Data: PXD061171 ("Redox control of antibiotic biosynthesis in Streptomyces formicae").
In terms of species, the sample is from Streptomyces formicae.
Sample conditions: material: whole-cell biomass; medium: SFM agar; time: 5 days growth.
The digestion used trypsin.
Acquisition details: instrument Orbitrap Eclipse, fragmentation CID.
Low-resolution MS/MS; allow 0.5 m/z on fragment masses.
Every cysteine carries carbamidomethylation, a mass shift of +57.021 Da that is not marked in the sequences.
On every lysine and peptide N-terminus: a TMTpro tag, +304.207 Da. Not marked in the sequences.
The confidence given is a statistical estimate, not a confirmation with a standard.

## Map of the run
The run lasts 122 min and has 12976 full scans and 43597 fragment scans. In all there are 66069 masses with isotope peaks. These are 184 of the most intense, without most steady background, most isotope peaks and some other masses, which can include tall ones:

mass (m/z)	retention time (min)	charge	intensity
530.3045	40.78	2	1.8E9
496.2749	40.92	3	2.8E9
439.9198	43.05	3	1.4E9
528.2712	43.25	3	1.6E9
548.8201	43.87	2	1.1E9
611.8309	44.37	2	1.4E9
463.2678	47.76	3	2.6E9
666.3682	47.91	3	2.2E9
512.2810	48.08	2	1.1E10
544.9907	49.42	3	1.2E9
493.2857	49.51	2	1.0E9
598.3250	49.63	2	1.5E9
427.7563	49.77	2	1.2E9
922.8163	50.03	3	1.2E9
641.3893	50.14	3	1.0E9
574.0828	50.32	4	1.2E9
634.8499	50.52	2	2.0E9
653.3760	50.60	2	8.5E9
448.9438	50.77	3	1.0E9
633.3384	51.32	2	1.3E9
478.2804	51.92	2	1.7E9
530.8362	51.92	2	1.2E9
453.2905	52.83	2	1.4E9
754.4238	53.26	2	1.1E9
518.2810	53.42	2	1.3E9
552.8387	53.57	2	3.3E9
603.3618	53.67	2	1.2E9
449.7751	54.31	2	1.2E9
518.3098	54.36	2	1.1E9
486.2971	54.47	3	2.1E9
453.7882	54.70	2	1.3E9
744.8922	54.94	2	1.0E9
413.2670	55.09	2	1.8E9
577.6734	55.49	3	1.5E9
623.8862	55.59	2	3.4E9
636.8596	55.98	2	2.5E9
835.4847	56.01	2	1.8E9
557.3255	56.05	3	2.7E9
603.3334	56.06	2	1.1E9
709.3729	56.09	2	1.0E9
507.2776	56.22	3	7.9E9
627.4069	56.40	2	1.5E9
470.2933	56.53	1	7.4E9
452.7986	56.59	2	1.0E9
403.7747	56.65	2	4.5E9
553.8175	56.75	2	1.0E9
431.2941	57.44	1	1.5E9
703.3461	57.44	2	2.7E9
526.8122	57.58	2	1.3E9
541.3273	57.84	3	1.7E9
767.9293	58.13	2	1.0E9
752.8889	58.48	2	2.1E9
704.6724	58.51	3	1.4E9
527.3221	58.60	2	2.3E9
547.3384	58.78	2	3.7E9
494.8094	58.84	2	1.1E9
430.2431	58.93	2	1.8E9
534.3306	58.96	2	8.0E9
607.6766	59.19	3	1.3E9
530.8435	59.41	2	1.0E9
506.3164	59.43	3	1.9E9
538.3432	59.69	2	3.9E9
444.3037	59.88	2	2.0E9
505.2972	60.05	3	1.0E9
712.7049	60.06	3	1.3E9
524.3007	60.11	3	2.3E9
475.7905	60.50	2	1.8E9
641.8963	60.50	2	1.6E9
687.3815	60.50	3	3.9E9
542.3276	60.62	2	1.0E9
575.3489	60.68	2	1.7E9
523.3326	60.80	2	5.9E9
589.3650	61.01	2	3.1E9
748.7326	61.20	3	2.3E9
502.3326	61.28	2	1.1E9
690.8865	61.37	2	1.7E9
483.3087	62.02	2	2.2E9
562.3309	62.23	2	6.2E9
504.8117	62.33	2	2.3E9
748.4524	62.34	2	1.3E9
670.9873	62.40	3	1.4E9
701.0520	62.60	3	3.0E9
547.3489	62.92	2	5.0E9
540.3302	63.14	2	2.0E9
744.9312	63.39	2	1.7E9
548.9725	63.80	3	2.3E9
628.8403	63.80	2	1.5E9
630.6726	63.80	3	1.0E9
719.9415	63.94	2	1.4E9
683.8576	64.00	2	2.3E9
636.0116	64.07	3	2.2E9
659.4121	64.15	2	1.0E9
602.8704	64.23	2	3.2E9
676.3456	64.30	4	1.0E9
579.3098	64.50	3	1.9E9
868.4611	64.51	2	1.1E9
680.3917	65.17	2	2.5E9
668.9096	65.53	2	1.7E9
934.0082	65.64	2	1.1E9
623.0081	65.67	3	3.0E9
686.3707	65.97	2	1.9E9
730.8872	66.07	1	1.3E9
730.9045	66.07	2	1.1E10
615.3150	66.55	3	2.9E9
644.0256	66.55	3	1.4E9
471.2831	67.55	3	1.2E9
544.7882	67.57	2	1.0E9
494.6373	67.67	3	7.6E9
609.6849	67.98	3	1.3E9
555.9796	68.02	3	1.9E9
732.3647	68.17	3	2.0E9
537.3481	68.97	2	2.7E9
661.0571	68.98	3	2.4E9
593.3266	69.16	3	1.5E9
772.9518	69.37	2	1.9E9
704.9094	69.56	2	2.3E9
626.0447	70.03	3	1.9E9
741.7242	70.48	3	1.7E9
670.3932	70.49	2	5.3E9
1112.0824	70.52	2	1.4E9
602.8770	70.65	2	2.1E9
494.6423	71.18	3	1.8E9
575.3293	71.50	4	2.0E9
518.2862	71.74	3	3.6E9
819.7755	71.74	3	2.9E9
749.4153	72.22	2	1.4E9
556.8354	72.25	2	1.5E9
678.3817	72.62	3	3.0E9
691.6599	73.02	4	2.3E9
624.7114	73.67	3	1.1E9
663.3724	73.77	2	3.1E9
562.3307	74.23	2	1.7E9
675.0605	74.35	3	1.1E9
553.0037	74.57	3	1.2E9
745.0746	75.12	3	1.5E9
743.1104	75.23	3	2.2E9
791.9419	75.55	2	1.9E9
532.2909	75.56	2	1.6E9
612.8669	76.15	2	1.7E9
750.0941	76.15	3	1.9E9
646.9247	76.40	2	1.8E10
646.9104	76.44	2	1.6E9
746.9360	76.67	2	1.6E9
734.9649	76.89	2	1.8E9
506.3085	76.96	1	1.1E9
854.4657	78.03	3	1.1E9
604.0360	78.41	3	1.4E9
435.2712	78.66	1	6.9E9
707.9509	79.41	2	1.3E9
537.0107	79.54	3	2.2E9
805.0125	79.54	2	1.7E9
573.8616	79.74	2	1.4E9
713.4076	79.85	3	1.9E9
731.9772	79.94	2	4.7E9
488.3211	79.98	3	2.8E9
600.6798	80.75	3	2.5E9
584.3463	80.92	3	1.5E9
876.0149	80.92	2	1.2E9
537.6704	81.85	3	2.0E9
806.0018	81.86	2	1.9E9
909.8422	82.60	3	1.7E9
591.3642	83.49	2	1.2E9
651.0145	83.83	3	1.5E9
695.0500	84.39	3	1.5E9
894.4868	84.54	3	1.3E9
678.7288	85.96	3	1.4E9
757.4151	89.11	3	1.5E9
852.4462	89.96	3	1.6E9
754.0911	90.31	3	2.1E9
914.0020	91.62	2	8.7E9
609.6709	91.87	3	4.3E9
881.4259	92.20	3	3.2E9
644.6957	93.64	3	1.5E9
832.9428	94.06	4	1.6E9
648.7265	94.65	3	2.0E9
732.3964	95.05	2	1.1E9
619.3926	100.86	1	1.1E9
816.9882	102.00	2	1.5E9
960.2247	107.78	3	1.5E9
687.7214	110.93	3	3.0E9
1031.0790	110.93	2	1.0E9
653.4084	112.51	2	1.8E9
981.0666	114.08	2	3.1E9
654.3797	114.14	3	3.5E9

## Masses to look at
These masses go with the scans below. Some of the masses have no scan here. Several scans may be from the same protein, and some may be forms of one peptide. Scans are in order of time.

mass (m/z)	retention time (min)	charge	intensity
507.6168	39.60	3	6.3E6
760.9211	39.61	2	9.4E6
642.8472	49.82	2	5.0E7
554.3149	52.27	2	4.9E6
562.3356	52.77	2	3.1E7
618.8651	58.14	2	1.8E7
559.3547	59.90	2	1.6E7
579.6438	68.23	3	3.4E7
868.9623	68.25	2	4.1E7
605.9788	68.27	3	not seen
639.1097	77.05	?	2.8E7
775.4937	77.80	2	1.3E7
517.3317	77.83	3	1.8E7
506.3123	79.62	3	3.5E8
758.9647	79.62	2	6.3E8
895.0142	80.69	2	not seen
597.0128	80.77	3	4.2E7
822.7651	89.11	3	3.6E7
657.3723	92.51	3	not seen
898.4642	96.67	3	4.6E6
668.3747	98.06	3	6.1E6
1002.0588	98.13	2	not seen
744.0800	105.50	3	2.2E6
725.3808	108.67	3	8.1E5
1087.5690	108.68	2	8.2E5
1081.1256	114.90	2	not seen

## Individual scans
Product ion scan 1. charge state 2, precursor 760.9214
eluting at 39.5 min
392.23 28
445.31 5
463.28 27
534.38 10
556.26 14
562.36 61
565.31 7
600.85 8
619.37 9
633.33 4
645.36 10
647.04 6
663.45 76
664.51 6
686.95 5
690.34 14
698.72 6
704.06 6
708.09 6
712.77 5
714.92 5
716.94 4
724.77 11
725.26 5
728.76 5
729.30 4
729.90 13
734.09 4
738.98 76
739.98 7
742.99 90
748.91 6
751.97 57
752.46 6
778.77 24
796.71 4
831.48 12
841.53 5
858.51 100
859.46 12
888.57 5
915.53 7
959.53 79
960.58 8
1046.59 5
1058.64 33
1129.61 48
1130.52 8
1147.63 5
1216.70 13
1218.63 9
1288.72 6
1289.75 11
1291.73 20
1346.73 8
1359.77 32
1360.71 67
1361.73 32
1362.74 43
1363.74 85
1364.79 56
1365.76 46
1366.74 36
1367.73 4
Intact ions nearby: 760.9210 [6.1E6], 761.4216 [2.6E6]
Peak assignments: y(10) 858.51; y(11) 959.53; b(4) 663.45; b(3) 562.36; parent-H2O++ 751.97; y(13) 1129.61; y(12) 1058.64; b(1) 392.23; b(2) 463.28; y(8) 690.34; y(10) iso1 859.46; b(6) 831.48; b(12) 1289.75; b(4)-H2O 645.36; a(3) 534.38; b(11) 1218.63; y(13) iso1 1130.52; y(11) iso1 960.58; b(13) 1346.73; y(13)++ 565.31; b(4) iso1 664.51; b(2)-H2O 445.31; b(10) 1147.63; b(7) 888.57; b(9) 1046.59; y(7) 633.33
Candidate: SAVTPAGGTTAAGR
Chance of being right: 0.99
From: Anthranilate phosphoribosyltransferase (trpD, A0A291Q5S6)

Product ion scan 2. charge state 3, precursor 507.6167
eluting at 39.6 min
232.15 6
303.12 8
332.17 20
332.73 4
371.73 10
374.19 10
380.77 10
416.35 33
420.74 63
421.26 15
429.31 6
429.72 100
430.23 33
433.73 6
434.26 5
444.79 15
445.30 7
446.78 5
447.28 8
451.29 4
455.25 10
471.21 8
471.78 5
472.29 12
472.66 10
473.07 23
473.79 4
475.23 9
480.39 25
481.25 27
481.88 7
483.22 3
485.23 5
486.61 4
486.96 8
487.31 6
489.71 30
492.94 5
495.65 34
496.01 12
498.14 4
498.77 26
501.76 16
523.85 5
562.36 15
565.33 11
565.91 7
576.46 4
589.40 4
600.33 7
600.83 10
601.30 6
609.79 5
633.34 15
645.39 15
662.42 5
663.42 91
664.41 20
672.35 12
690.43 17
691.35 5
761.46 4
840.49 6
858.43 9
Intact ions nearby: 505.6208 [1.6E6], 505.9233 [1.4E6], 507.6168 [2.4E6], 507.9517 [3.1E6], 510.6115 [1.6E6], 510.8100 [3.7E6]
Same neutral mass as scan 1, at another charge and at about the same time. Recurring here: scan 1's b(3), b(4), y(7), y(8) and y(10).
Peak assignments: y(10)++ 429.72; b(4) 663.42; y(10)-H2O++ 420.74; b(6)++ 416.35; y(11)++ 480.39; b(4) iso1 664.41; y(8) 690.43; parent-H2O+++ 501.76; b(7)++ 444.79; b(12)++ or b(4)-H2O 645.39; b(3) 562.36; y(7) 633.34; y(8)-H2O 672.35; y(13)++ or b(10)-H2O++ 565.33; y(4) 374.19; b(11)-H2O++ 600.83; y(5) 475.23; y(10) 858.43; y(3) 303.12; y(2) 232.15; b(9)++ 523.85; y(8) iso1 691.35; y(9) 761.46; y(6) 576.46
Candidate: SAVTPAGGTTAAGR
Chance of being right: 0.99
From: Anthranilate phosphoribosyltransferase (trpD, A0A291Q5S6)

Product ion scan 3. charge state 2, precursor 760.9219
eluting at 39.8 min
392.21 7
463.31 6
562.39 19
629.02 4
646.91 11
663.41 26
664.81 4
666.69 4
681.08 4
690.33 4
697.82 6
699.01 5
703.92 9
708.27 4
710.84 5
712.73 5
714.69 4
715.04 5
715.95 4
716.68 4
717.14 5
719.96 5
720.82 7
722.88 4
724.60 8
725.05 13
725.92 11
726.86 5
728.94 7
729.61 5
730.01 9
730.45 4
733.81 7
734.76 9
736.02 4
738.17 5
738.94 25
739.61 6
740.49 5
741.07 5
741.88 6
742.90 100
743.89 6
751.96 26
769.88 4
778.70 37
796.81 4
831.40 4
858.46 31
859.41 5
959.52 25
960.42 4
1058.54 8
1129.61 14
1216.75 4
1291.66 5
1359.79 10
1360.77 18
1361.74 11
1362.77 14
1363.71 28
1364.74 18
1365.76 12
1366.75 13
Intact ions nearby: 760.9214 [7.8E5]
The same neutral mass as scan 2, at another charge and at about the same time. Recurring here: that scan's b(3), b(4), y(8) and y(10).
Peak assignments: y(10) 858.46; parent-H2O++ 751.96; b(4) 663.41; y(11) 959.52; b(3) 562.39; y(13) 1129.61; y(12) 1058.54; b(1) 392.21; b(2) 463.31; y(10) iso1 859.41; y(11) iso1 960.42; b(6) 831.40; y(8) 690.33
Candidate: SAVTPAGGTTAAGR
Chance of being right: 0.90
From: Anthranilate phosphoribosyltransferase (trpD, A0A291Q5S6)

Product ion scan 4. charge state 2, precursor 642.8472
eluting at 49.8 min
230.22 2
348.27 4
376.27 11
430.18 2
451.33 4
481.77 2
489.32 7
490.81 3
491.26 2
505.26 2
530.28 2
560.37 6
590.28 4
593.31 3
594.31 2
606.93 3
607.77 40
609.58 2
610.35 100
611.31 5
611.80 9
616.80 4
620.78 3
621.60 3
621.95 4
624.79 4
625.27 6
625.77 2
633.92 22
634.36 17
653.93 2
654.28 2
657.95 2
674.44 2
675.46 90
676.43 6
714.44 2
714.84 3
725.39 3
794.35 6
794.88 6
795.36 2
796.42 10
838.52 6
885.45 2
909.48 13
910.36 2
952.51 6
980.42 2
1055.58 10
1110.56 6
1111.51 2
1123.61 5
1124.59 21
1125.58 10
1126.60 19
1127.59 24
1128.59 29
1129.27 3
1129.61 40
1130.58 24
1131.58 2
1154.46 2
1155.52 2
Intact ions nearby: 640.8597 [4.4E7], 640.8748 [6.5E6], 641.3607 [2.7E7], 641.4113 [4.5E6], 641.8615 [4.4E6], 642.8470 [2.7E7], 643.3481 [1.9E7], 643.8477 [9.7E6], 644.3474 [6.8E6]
Peak assignments: y(5) 610.35; b(4) 675.46; parent-H2O++ 633.92; y(8) 909.48; b(1) 376.27; y(7) 796.42; b(2) 489.32; b(6) 952.51; b(8) 1110.56; b(5) 838.52; b(3) 560.37; b(4) iso1 676.43; y(5) iso1 611.31; a(1) 348.27; y(6) 725.39; y(5)-NH3 593.31; y(4)-NH3 430.18; y(8) iso1 910.36; b(8) iso1 1111.51
Candidate: ALADYNGTR
Chance of being right: 0.99
From: KanY protein (KY5_6795, A0A291QK33)

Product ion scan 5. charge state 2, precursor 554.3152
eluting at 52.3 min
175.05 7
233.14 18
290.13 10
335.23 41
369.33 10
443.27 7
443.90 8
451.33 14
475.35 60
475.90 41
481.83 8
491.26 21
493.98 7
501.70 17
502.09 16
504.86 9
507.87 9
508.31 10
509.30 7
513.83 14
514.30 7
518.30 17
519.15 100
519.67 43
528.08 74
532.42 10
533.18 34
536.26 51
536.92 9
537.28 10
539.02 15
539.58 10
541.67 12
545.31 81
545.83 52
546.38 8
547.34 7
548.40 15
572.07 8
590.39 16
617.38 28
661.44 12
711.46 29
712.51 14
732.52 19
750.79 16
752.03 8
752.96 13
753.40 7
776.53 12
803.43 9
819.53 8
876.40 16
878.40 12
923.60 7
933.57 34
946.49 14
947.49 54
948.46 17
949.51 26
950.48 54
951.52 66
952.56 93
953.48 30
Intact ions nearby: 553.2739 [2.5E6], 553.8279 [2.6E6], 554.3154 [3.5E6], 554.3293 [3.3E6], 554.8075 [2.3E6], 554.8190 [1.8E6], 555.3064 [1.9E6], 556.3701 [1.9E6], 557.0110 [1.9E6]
Peak assignments: parent-H2O++ 545.31; b(6) 933.57; y(6) 617.38; b(1) 491.26; b(4) 732.52; y(5) 518.30; b(2) 590.39; b(3) 661.44; b(5) 819.53; y(1) 175.05
Candidate: WVAASNR
Chance of being right: 0.95
From: Anthranilate phosphoribosyltransferase (trpD, A0A291Q5S6)

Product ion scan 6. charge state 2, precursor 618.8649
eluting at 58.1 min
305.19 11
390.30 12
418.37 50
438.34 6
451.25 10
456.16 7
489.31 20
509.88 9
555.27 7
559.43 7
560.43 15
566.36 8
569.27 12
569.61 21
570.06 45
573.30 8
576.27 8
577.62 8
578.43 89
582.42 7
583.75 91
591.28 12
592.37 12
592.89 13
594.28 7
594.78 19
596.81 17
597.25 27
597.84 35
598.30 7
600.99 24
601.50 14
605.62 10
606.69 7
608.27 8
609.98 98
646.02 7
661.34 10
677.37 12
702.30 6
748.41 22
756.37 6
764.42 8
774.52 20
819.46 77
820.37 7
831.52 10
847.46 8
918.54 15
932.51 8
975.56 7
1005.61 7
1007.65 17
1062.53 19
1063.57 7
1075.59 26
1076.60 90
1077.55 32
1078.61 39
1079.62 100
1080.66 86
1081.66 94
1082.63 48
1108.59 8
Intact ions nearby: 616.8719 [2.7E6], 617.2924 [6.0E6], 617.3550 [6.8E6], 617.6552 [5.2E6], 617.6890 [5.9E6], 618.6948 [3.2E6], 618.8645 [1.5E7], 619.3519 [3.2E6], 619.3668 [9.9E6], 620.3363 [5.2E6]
Peak assignments: parent-H2O++ 609.98; y(9) 819.46; b(1) 418.37; y(8) 748.41; b(5) 774.52; b(2) 489.31; b(9) 1062.53; b(7) 918.54; b(3) 560.43; y(7) 677.37; a(1) 390.30; b(4) 661.34; b(6) 831.52; y(6) 576.27; y(6)-NH3 559.43; b(9) iso1 1063.57; b(8) 975.56; y(9) iso1 820.37; b(5)-H2O 756.37
Candidate: LAATLGSGSR
Chance of being right: 0.99
From: Regulatory protein (KY5_4238c, A0A291QCL9)

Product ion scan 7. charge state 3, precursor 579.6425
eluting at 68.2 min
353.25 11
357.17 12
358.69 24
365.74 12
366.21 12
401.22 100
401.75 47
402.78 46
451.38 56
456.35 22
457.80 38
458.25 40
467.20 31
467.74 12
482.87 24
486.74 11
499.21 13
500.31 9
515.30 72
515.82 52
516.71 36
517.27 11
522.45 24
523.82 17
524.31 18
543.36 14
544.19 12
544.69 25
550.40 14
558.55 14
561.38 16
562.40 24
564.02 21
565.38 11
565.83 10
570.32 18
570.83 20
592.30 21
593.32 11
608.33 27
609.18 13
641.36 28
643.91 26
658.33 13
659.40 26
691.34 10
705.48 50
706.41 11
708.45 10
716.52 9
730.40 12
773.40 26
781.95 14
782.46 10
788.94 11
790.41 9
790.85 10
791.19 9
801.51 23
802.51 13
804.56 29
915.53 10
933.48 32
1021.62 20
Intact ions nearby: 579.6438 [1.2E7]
Peak assignments: b(4) 705.48; y(8) 933.48; y(8)++ 467.20; b(5) 804.56; b(9)++ or y(6)-NH3 641.36; y(7) 773.40; b(6)++ 482.87; y(4) 456.35; y(5) 543.36; b(12)++ 781.95; y(6) 658.33; b(4) iso1 706.41
Candidate: TSVLVCDDSPLAR
Chance of being right: 0.99
From: DNA-binding response regulator, LuxR family (KY5_4856, A0A291QEG1)

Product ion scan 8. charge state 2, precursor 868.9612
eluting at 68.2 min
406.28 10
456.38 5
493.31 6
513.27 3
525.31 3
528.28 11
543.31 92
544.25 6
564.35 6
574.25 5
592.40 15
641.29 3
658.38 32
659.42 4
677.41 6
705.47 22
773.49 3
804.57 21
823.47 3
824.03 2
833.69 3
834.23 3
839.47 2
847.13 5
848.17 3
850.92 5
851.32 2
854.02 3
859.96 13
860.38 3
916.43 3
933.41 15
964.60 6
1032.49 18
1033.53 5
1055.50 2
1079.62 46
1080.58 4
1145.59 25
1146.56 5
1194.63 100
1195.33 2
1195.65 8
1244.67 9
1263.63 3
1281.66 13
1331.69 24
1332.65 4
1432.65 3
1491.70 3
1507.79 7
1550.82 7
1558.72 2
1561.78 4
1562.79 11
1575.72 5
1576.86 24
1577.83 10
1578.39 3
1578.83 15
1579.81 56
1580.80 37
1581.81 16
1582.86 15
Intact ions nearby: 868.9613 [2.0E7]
The same neutral mass as scan 7, in a different charge state and at about the same time. Shared peaks include that scan's b(4), b(5), y(4), y(5), y(6), y(7) and y(8).
Peak assignments: b(8) 1194.63; y(5) 543.31; b(7) 1079.62; y(6) 658.38; y(10) 1145.59; y(12) 1331.69; b(4) 705.47; b(5) 804.57; y(9) 1032.49; y(8) 933.41; b(3) 592.40; b(9) 1281.66; parent-H2O++ 859.96; b(12) 1562.79; b(1) 406.28; y(11) 1244.67; b(2) 493.31; y(5) iso1 544.25; a(3) 564.35; a(4) 677.41; b(6) 964.60; y(10) iso1 1146.56; y(4) 456.38; y(9) iso1 1033.53; y(6) iso1 659.42; y(12) iso1 1332.65; b(7) iso1 1080.58; b(9)-H2O 1263.63; y(5)-H2O 525.31; b(11) 1491.70; y(7) 773.49; y(8)-NH3 916.43; y(6)-NH3 641.29
Candidate: TSVLVCDDSPLAR
Chance of being right: 0.99
From: DNA-binding response regulator, LuxR family (KY5_4856, A0A291QEG1)

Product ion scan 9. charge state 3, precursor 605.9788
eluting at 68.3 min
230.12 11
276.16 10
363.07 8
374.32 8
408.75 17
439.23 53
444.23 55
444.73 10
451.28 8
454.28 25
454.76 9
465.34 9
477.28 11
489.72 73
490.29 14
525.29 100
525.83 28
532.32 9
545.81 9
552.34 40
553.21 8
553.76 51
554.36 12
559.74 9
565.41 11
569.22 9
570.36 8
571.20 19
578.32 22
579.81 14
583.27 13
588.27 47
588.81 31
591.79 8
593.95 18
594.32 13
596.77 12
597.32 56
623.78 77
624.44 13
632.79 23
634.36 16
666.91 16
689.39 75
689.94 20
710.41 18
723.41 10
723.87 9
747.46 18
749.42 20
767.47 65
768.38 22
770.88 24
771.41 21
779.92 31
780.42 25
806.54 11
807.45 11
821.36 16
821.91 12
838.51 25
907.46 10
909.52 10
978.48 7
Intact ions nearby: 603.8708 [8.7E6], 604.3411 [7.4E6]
Peak assignments: b(7)++ 525.29; b(10)-H2O++ 623.78; b(11)++ 689.39; y(7) 767.47; b(9)++ 597.32; y(3) 439.23; b(8)++ 553.76; b(9)-H2O++ 588.27; y(4) 552.34; y(8) 838.51; b(12)++ 770.88; b(10)++ 632.79; y(7) iso1 768.38; y(6) 710.41; b(4) 747.46; b(3) 634.36; b(13)++ 821.36; a(2) 477.28; b(5) 907.46; y(9) 909.52; y(2) 276.16; y(11)++ 591.79; y(4) iso1 553.21; b(6) 978.48
Candidate: AEELCAAGSALYTR
Chance of being right: 0.99
From: Regulatory protein (KY5_4238c, A0A291QCL9)

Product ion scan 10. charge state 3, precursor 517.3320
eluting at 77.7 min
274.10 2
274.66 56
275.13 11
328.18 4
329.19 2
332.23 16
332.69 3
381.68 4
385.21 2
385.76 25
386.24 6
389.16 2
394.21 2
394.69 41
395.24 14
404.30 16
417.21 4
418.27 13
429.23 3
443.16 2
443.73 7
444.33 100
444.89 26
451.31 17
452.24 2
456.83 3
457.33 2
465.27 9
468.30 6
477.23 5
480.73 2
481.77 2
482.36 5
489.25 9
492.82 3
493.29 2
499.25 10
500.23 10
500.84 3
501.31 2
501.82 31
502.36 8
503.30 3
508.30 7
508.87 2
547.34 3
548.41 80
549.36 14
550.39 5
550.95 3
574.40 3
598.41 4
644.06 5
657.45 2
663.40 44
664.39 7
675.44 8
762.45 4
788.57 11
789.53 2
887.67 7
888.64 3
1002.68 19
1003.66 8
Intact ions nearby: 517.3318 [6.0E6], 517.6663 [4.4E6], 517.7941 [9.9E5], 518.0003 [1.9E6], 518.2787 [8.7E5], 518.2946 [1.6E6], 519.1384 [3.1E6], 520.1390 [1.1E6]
Peak assignments: b(6)++ 444.33; y(2) 548.41; y(2)++ 274.66; y(3) 663.40; b(5)++ 394.69; b(7)++ 501.82; b(5)-H2O++ 385.76; b(7) 1002.68; y(1) 451.31; y(3)++ 332.23; b(1) 404.30; y(2) iso1 549.36; b(5) 788.57; y(6)++ 489.25; b(7) iso1 1003.66; b(4) 675.44; y(3) iso1 664.39; b(6) 887.67; y(4)++ 381.68; y(4) 762.45; b(7)-H2O++ 492.82; b(3) 574.40; b(6) iso1 888.64; b(4)-H2O 657.45; b(5) iso1 789.53; y(1) iso1 452.24
Candidate: VVATLVDPK
Chance of being right: 0.99
From: Secreted protein (KY5_1452c, A0A291Q3X7)

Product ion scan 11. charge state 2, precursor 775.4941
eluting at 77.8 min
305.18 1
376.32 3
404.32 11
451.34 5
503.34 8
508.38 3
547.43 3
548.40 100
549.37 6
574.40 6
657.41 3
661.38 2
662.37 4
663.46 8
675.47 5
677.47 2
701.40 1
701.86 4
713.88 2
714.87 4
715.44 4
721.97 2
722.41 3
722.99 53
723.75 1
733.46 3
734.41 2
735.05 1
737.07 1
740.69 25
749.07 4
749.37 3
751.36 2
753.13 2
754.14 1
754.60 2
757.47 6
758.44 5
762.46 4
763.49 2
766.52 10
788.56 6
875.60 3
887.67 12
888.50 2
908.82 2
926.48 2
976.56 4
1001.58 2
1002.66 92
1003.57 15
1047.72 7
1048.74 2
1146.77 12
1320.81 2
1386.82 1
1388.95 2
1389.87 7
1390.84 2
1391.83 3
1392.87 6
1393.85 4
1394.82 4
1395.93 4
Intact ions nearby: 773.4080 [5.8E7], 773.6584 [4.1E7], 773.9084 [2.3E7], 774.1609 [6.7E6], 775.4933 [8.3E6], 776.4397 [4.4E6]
Same neutral mass as scan 10, in a different charge state and at about the same time. Recurring here: that scan's b(4), b(5), b(6), b(7), y(1), y(2), y(3) and y(4).
Peak assignments: y(2) 548.40; b(7) 1002.66; b(7) iso1 1003.57; b(6) 887.67; y(8) 1146.77; b(1) 404.32; parent-H2O++ 766.52; y(3) 663.46; b(2) 503.34; y(7) 1047.72; b(3) 574.40; y(2) iso1 549.37; b(5) 788.56; y(1) 451.34; b(4) 675.47; y(4) 762.46; y(6) 976.56; b(4)-H2O 657.41; y(5) 875.60; a(1) 376.32; b(6) iso1 888.50; y(4) iso1 763.49; y(7) iso1 1048.74
Candidate: VVATLVDPK
Chance of being right: 0.99
From: Secreted protein (KY5_1452c, A0A291Q3X7)

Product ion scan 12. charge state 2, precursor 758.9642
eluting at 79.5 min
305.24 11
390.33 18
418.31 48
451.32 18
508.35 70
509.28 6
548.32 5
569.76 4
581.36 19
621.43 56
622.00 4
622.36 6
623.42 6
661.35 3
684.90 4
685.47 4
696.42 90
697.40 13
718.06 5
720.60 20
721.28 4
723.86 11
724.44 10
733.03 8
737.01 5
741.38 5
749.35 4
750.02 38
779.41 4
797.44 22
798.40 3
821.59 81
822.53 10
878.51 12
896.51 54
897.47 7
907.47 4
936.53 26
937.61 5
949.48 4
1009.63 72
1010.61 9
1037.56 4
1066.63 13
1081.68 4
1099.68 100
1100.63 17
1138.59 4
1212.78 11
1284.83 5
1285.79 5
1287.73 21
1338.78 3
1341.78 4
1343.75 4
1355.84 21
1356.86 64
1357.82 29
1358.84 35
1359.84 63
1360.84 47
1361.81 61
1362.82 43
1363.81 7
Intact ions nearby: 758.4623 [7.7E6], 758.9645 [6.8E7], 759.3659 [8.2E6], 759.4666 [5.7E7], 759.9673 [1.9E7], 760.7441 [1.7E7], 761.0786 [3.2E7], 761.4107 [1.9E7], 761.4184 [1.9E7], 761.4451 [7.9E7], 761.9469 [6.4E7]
Peak assignments: y(7) 1099.68; b(3) 696.42; y(5) 821.59; b(6) 1009.63; y(2) 508.35; y(3) 621.43; b(5) 896.51; b(1) 418.31; parent-H2O++ 750.02; y(6) 936.53; b(4) 797.44; y(4) 720.60; b(2) 581.36; y(1) 451.32; a(1) 390.33; y(7) iso1 1100.63; b(7) 1066.63; b(3) iso1 697.40; b(5)-H2O 878.51; y(5) iso1 822.53; b(6) iso1 1010.61; b(5) iso1 897.47; y(2) iso1 509.28; y(6) iso1 937.61; y(7)-H2O 1081.68; b(4)-H2O 779.41; b(4) iso1 798.40
Candidate: IYDTVLGK
Chance of being right: 0.99
From: KanY protein (KY5_6795, A0A291QK33)

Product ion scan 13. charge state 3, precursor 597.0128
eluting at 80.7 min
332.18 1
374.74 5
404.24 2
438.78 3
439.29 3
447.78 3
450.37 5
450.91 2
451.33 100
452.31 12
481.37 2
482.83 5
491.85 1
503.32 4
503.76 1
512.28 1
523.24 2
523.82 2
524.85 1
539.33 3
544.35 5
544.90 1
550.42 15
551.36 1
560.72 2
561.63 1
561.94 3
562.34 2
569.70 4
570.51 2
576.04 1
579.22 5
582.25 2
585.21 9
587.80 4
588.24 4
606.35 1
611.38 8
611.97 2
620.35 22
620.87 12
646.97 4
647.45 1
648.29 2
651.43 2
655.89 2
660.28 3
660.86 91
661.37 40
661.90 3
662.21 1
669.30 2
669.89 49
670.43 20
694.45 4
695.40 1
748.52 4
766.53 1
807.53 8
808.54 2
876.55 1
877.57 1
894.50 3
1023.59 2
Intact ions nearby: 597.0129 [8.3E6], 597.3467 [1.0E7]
Peak assignments: y(1) 451.33; b(9)-H2O++ 660.86; b(9)++ 669.89; b(8)++ 620.35; y(2) 550.42; y(1) iso1 452.31; b(8)-H2O++ 611.38; b(4) 807.53; y(4)-H2O 748.52; b(3) 694.45; b(5)++ 447.78; b(5) 894.50; b(6) 1023.59; y(3) 651.43; b(4) iso1 808.54; y(2) iso1 551.36; b(3) iso1 695.40
Candidate: ELFLSEDTVK
Chance of being right: 0.99
From: DNA-binding response regulator, LuxR family (KY5_4856, A0A291QEG1)

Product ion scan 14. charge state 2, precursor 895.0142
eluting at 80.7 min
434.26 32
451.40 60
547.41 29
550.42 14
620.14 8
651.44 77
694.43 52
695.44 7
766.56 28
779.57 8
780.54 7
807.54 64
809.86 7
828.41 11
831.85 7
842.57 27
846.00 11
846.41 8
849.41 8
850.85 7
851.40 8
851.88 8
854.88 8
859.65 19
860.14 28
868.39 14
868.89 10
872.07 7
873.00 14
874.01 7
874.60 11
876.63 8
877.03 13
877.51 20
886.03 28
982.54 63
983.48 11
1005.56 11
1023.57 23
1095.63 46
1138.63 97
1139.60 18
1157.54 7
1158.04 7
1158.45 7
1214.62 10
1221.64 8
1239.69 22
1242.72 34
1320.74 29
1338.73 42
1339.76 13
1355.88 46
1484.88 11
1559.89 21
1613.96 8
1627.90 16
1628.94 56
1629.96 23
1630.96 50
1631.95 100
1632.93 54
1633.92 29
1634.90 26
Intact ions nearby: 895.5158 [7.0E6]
Same neutral mass as scan 13, in a different charge state and at about the same time. The peaks in common include that scan's b(3), b(4), b(6), y(1), y(2) and y(3).
Peak assignments: b(7) 1138.63; y(3) 651.44; b(4) 807.54; y(6) 982.54; y(1) 451.40; b(3) 694.43; y(9) 1355.88; y(7) 1095.63; b(9) 1338.73; y(8) 1242.72; b(1) 434.26; b(2) 547.41; b(9)-H2O 1320.74; y(4) 766.56; parent-H2O++ 886.03; b(6) 1023.57; b(8) 1239.69; y(5)-H2O 877.51; b(7) iso1 1139.60; y(2) 550.42; b(9) iso1 1339.76; y(6) iso1 983.48; b(6)-H2O 1005.56; a(4) 779.57; b(5)-H2O 876.63; b(8)-H2O 1221.64; b(3) iso1 695.44
Candidate: ELFLSEDTVK
Chance of being right: 0.99
From: DNA-binding response regulator, LuxR family (KY5_4856, A0A291QEG1)

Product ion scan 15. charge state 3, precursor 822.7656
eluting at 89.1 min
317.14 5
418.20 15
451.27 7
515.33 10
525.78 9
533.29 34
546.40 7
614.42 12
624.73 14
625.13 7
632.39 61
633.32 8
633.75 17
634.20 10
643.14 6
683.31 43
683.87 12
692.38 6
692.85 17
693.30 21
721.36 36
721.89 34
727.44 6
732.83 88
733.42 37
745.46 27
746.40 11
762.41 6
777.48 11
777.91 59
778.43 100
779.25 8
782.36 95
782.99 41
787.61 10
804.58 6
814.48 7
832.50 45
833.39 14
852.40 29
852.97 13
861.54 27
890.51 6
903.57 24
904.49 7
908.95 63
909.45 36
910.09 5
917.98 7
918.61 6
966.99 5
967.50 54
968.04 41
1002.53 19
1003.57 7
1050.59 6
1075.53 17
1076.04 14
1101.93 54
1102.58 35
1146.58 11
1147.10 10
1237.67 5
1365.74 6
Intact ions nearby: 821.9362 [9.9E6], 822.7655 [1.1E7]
Peak assignments: b(12)++ 782.36; b(11)++ 732.83; b(15)-H2O++ 908.95; y(6) 632.39; b(16)++ 967.50; y(8) 832.50; b(10)++ 683.31; y(5) 533.29; b(14)++ 861.54; y(7) 745.46; y(9) 903.57; y(10) 1002.53; b(18)++ 1075.53; y(4) 418.20; y(8) iso1 833.39; y(6)-H2O 614.42; b(20)++ 1146.58; y(7) iso1 746.40; y(5)-H2O 515.33; b(7)++ 525.78; y(6) iso1 633.32; b(3) 546.40; y(10) iso1 1003.57; b(15)++ 917.98; y(8)-H2O 814.48; y(9) iso1 904.49; b(6) 890.51; b(10) 1365.74; y(7)-H2O 727.44; b(5) 762.41; b(7) 1050.59; y(3) 317.14
Candidate: AAVDTQCSEVVVASLVDTAAR
Chance of being right: 0.99
From: Signal transduction response regulator / Tetratricopeptide repeat-containing protein (KY5_3854c, A0A291QB55)

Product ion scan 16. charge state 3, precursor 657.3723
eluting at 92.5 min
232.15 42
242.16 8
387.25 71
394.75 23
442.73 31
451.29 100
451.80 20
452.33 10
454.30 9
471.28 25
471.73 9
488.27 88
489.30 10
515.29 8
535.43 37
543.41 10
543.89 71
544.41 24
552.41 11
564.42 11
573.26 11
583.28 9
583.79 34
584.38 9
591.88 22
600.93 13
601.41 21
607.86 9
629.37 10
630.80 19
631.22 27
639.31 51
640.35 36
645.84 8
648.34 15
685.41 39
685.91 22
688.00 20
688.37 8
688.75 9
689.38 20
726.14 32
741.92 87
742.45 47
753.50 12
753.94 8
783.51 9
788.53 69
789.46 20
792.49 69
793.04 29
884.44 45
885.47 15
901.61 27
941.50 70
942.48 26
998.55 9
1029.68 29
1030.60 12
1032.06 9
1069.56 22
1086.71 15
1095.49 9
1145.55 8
Peak assignments: y(4) 488.27; b(11)++ 741.92; b(7)++ 543.89; y(3) 387.25; y(9) 941.50; b(4) 788.53; b(12)++ 792.49; y(8) 884.44; b(10)++ 685.41; y(10)++ 535.43; y(8)++ 442.73; b(6) 1029.68; b(5) 901.61; y(9) iso1 942.48; y(10) 1069.56; y(11)++ 591.88; y(5) 601.41; b(3) 689.38; b(4) iso1 789.46; b(7) 1086.71; y(8) iso1 885.47; b(6) iso1 1030.60; y(4) iso1 489.30; b(12)-H2O++ 783.51; y(9)++ 471.73
Candidate: VVWVLQGPDAITPDR
Chance of being right: 0.99
From: SGNH/GDSL hydrolase family protein (KY5_4180c, A0A291QCA3)

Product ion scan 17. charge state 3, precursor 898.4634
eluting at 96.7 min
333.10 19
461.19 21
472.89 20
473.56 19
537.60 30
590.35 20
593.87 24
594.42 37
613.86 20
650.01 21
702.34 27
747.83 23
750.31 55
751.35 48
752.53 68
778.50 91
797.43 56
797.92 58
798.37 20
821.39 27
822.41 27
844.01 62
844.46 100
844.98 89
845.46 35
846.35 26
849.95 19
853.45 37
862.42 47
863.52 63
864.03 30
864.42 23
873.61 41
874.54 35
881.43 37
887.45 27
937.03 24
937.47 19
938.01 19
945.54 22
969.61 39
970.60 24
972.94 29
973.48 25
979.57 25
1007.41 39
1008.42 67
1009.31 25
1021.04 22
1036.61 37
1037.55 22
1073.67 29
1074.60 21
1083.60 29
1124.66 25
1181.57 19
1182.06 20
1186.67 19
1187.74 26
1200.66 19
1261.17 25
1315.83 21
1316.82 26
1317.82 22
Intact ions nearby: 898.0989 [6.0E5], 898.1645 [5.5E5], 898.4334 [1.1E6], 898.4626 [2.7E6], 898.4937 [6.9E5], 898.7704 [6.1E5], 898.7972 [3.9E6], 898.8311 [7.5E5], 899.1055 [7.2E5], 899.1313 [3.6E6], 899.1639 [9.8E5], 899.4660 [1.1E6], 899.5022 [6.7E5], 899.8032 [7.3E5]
Peak assignments: b(14)++ 844.46; b(13)-H2O++ 778.50; y(6) 750.31; b(6) 873.61; y(9) 1007.41; b(8) 1073.67; b(17)++ 972.94; y(7) 821.39; b(16)++ 937.03; y(4) 461.19; b(8) iso1 1074.60; b(10) 1315.83; y(5) 590.35; y(3) 333.10; b(20)++ 1181.57; b(9) 1186.67; b(21)-H2O++ 1200.66
Candidate: LVVSAVAELESGNLDAACEQGTR
Chance of being right: 0.90
From: Sporulation associated protein (KY5_3856, A0A291QBM6)

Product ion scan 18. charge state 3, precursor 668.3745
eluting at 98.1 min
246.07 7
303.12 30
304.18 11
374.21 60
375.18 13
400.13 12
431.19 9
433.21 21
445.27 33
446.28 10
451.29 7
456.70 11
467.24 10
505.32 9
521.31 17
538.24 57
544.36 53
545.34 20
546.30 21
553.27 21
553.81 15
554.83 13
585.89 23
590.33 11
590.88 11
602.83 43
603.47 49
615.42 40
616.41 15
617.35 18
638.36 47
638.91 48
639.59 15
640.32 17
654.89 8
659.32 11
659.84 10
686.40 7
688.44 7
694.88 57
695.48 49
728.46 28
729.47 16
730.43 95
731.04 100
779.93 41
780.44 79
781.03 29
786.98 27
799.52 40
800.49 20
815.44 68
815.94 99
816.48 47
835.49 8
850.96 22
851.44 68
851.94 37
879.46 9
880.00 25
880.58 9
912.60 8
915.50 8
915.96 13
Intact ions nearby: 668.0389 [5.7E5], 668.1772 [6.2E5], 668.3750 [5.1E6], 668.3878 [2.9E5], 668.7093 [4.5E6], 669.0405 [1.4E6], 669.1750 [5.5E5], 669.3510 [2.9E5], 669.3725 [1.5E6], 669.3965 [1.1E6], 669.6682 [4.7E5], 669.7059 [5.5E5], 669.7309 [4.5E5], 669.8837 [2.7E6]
Peak assignments: b(14)++ 815.94; b(12)++ 730.43; b(15)++ 851.44; y(4) 374.21; b(11)++ 694.88; y(6) 544.36; b(10)++ 638.36; b(9)++ 602.83; b(13)++ 779.93; y(9) or y(17)++ 799.52; y(7) 615.42; y(5) 445.27; y(3) 303.12; y(8) 728.46; y(6) iso1 545.34; y(8) iso1 729.47; y(7) iso1 616.41; y(4) iso1 375.18; y(5) iso1 446.28; b(16)++ 879.46; b(2) 505.32; b(4)-NH3 688.44; y(2) 246.07
Candidate: TVAEDLDGVALAVAAGAR
Chance of being right: 0.90
From: DNA-binding response regulator, LuxR family (KY5_4856, A0A291QEG1)

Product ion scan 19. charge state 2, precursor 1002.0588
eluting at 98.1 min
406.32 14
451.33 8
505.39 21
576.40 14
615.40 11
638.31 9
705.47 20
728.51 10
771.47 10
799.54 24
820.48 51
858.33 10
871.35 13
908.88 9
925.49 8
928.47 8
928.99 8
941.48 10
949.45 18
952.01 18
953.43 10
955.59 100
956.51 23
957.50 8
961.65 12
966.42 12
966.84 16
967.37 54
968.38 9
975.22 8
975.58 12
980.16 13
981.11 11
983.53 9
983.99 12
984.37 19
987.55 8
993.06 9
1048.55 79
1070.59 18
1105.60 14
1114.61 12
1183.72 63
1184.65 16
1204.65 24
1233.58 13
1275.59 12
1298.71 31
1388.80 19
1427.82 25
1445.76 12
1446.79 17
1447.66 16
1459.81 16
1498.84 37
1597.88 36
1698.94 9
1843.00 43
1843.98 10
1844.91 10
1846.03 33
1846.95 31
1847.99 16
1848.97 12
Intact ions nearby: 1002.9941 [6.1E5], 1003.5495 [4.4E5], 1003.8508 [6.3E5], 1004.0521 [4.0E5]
The same neutral mass as scan 18, at another charge and at about the same time. Recurring here: scan 18's b(2), y(7) and y(8).
Peak assignments: y(11) 955.59; b(7) 1048.55; y(13) 1183.72; b(5) 820.48; y(16) 1498.84; y(17) 1597.88; y(14) 1298.71; y(15) 1427.82; y(9) 799.54; b(9) 1204.65; y(11) iso1 956.51; b(2) 505.39; b(4) 705.47; b(11) 1388.80; y(12) 1070.59; y(13) iso1 1184.65; b(12) 1459.81; b(3) 576.40; b(1) 406.32; b(8) 1105.60; b(10) 1275.59; y(7) 615.40; y(8) 728.51; parent-H2O++ 993.06
Candidate: TVAEDLDGVALAVAAGAR
Chance of being right: 0.99
From: DNA-binding response regulator, LuxR family (KY5_4856, A0A291QEG1)

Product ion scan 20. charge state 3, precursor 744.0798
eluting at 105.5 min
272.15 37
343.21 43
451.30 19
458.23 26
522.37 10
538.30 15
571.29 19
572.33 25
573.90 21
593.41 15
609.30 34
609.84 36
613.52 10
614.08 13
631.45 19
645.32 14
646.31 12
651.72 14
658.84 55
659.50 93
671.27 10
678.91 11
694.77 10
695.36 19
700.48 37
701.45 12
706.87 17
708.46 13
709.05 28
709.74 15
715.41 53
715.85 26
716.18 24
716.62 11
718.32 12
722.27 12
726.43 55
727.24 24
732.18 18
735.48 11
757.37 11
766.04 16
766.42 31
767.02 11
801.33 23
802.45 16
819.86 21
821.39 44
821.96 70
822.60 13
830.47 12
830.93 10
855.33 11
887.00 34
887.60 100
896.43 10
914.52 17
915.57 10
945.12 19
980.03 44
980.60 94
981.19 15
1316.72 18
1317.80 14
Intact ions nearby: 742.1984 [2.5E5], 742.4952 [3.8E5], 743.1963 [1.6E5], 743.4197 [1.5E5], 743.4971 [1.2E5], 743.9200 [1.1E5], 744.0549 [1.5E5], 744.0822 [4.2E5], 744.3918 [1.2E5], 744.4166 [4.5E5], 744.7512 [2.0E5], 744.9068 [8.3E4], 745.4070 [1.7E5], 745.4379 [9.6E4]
Peak assignments: b(11)++ 658.84; b(12)++ 715.41; b(14)-H2O++ 821.39; b(17)++ 980.03; y(3) 343.21; y(6) 700.48; y(2) 272.15; b(15)++ 887.00; b(10)++ 609.30; b(13)++ 766.42; y(4) 458.23; y(7) 801.33; b(9)++ 573.90; y(5) 571.29; b(11) 1316.72; y(8) 914.52; y(7) iso1 802.45; b(11) iso1 1317.80; y(6) iso1 701.45; b(14)++ 830.47; y(8)-H2O 896.43; y(8) iso1 915.57
Candidate: GAVEATEIAAVLTELDAPR
Chance of being right: 0.90
From: Regulatory protein (KY5_5463, A0A291QFJ9)

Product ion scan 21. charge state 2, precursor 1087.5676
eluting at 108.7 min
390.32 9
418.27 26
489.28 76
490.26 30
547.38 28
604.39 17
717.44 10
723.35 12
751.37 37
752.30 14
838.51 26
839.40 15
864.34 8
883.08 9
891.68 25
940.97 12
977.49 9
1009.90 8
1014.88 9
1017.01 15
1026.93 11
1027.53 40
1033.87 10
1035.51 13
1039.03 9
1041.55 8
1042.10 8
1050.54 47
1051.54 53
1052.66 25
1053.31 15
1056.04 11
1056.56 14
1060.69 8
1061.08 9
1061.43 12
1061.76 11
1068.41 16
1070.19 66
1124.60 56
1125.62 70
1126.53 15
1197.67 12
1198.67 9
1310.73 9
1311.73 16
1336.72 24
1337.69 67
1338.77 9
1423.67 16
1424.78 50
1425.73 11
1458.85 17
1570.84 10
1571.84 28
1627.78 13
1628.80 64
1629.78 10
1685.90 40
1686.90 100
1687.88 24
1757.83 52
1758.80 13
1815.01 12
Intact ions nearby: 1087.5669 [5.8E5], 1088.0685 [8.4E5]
Peak assignments: y(4) 489.28; y(9) 1124.60; b(7) 1050.54; b(12) 1685.90; b(4) 751.37; y(4) iso1 490.26; b(2) 547.38; b(5) 838.51; b(1) 418.27; y(11) 1336.72; b(3) or y(5) 604.39; y(12) 1423.67; b(5) iso1 839.40; b(4) iso1 752.30; y(14) 1627.78; b(8) 1197.67; y(13) or b(11) 1570.84; y(6) 717.44; a(1) 390.32; y(8) 977.49; b(9) 1310.73; b(8) iso1 1198.67; y(7) 864.34
Candidate: LEGFSPDFLFIDGAWR
Chance of being right: 0.99
From: Ribosomal-protein-S5p-alanine acetyltransferase (KY5_6831, A0A291QJE9)

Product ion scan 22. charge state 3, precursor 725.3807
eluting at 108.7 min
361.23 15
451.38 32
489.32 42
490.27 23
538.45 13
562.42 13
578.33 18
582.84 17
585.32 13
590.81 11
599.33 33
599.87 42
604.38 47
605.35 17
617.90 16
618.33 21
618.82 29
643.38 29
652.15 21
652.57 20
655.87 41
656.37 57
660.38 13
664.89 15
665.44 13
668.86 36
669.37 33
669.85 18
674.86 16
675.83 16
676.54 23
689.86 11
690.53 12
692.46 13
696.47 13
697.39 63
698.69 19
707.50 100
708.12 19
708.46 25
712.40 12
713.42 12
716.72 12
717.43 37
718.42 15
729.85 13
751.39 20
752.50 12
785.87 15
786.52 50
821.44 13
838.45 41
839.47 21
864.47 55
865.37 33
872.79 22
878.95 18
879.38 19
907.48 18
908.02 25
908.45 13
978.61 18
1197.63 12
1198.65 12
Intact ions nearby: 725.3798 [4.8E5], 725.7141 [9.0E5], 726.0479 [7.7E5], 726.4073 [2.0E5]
The same neutral mass as scan 21, in a different charge state and at about the same time. Recurring here: scan 21's b(4), b(5), b(8), y(4), y(6) and y(7).
Peak assignments: y(7) 864.47; b(3) or y(5) 604.38; y(4) 489.32; b(9)++ 655.87; b(5) 838.45; y(6) 717.43; y(11)++ 668.86; b(8)++ 599.33; y(7) iso1 865.37; b(5) iso1 839.47; b(4) 751.39; y(15)++ 878.95; b(14)++ 907.48; y(13)++ or b(11)++ 785.87; y(2) 361.23; y(6) iso1 718.42; b(4) iso1 752.50; b(8) 1197.63; y(12)++ 712.40
Candidate: LEGFSPDFLFIDGAWR
Chance of being right: 0.99
From: Ribosomal-protein-S5p-alanine acetyltransferase (KY5_6831, A0A291QJE9)

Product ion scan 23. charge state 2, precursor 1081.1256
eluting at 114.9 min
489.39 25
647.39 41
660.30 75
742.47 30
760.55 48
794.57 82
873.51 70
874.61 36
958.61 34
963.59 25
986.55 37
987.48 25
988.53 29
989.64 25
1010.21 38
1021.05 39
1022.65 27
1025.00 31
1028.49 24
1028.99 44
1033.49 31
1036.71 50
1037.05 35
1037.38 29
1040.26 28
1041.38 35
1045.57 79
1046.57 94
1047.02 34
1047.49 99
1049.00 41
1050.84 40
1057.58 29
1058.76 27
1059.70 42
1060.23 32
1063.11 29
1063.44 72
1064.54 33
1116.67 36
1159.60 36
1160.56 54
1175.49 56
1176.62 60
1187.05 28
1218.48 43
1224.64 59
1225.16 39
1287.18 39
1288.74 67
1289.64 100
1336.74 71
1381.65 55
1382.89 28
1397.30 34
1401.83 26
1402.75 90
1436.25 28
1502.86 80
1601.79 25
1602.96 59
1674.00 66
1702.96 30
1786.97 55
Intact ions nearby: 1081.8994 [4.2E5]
Peak assignments: y(10) 1046.57; y(6) 660.30; b(6) 873.51; y(12) 1288.74; y(11) 1175.49; b(5) 760.55; b(4) 647.39; b(7) 986.55; b(6) iso1 874.61; b(5)-H2O 742.47; y(13) 1401.83; b(2) 489.39; y(15) 1601.79; b(7) iso1 987.48; y(10)-H2O 1028.49
Candidate: AIASLLIEGLTDAEIATR
Chance of being right: 0.99
From: Regulatory protein (KY5_4238c, A0A291QCL9)

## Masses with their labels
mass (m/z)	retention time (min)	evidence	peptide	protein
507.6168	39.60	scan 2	SAVTPAGGTTAAGR	trpD
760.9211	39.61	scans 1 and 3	SAVTPAGGTTAAGR	trpD
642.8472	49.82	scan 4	ALADYNGTR	KanY protein (A0A291QK33)
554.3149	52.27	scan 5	WVAASNR	trpD
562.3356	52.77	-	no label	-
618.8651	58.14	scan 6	LAATLGSGSR	Regulatory protein (A0A291QCL9)
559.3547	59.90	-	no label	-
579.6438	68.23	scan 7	TSVLVCDDSPLAR	DNA-binding response regulator, LuxR family (A0A291QEG1)
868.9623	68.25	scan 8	TSVLVCDDSPLAR	DNA-binding response regulator, LuxR family (A0A291QEG1)
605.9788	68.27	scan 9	AEELCAAGSALYTR	Regulatory protein (A0A291QCL9)
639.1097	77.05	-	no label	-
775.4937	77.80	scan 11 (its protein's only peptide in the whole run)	VVATLVDPK	Secreted protein (A0A291Q3X7) (rests on one peptide)
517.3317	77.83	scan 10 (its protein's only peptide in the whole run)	VVATLVDPK	Secreted protein (A0A291Q3X7) (rests on one peptide)
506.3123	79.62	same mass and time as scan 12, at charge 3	IYDTVLGK	KanY protein (A0A291QK33)
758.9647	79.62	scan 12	IYDTVLGK	KanY protein (A0A291QK33)
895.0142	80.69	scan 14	ELFLSEDTVK	DNA-binding response regulator, LuxR family (A0A291QEG1)
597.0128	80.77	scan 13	ELFLSEDTVK	DNA-binding response regulator, LuxR family (A0A291QEG1)
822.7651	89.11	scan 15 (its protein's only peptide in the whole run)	AAVDTQCSEVVVASLVDTAAR	Signal transduction response regulator / Tetratricopeptide repeat-containing protein (A0A291QB55) (rests on one peptide)
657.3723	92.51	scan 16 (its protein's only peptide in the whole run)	VVWVLQGPDAITPDR	SGNH/GDSL hydrolase family protein (A0A291QCA3) (rests on one peptide)
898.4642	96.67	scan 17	LVVSAVAELESGNLDAACEQGTR	Sporulation associated protein (A0A291QBM6)
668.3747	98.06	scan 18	TVAEDLDGVALAVAAGAR	DNA-binding response regulator, LuxR family (A0A291QEG1)
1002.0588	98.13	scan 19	TVAEDLDGVALAVAAGAR	DNA-binding response regulator, LuxR family (A0A291QEG1)
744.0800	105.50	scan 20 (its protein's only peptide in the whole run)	GAVEATEIAAVLTELDAPR	Regulatory protein (A0A291QFJ9) (rests on one peptide)
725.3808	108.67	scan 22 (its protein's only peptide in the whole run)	LEGFSPDFLFIDGAWR	Ribosomal-protein-S5p-alanine acetyltransferase (A0A291QJE9) (rests on one peptide)
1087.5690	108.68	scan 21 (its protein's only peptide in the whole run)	LEGFSPDFLFIDGAWR	Ribosomal-protein-S5p-alanine acetyltransferase (A0A291QJE9) (rests on one peptide)
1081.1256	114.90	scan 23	AIASLLIEGLTDAEIATR	Regulatory protein (A0A291QCL9)

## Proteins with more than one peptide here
- Scans 1, 2, 3 and 5: 2 peptides of Anthranilate phosphoribosyltransferase (trpD, A0A291Q5S6). These scans cover residues 2-15 and 348-354 of its 354 residues.
- Scans 4 and 12: 2 peptides of KanY protein (KY5_6795, A0A291QK33). These scans cover residues 22-30 and 133-140 of its 147 residues.
- Scans 6, 9 and 23: 3 peptides of Regulatory protein (KY5_4238c, A0A291QCL9). These scans cover residues 10-23, 267-284 and 299-308 of its 325 residues.
- Scans 7, 8, 13, 14, 18 and 19: 3 peptides of DNA-binding response regulator, LuxR family (KY5_4856, A0A291QEG1). These scans cover residues 2-14, 82-99 and 165-174 of its 203 residues.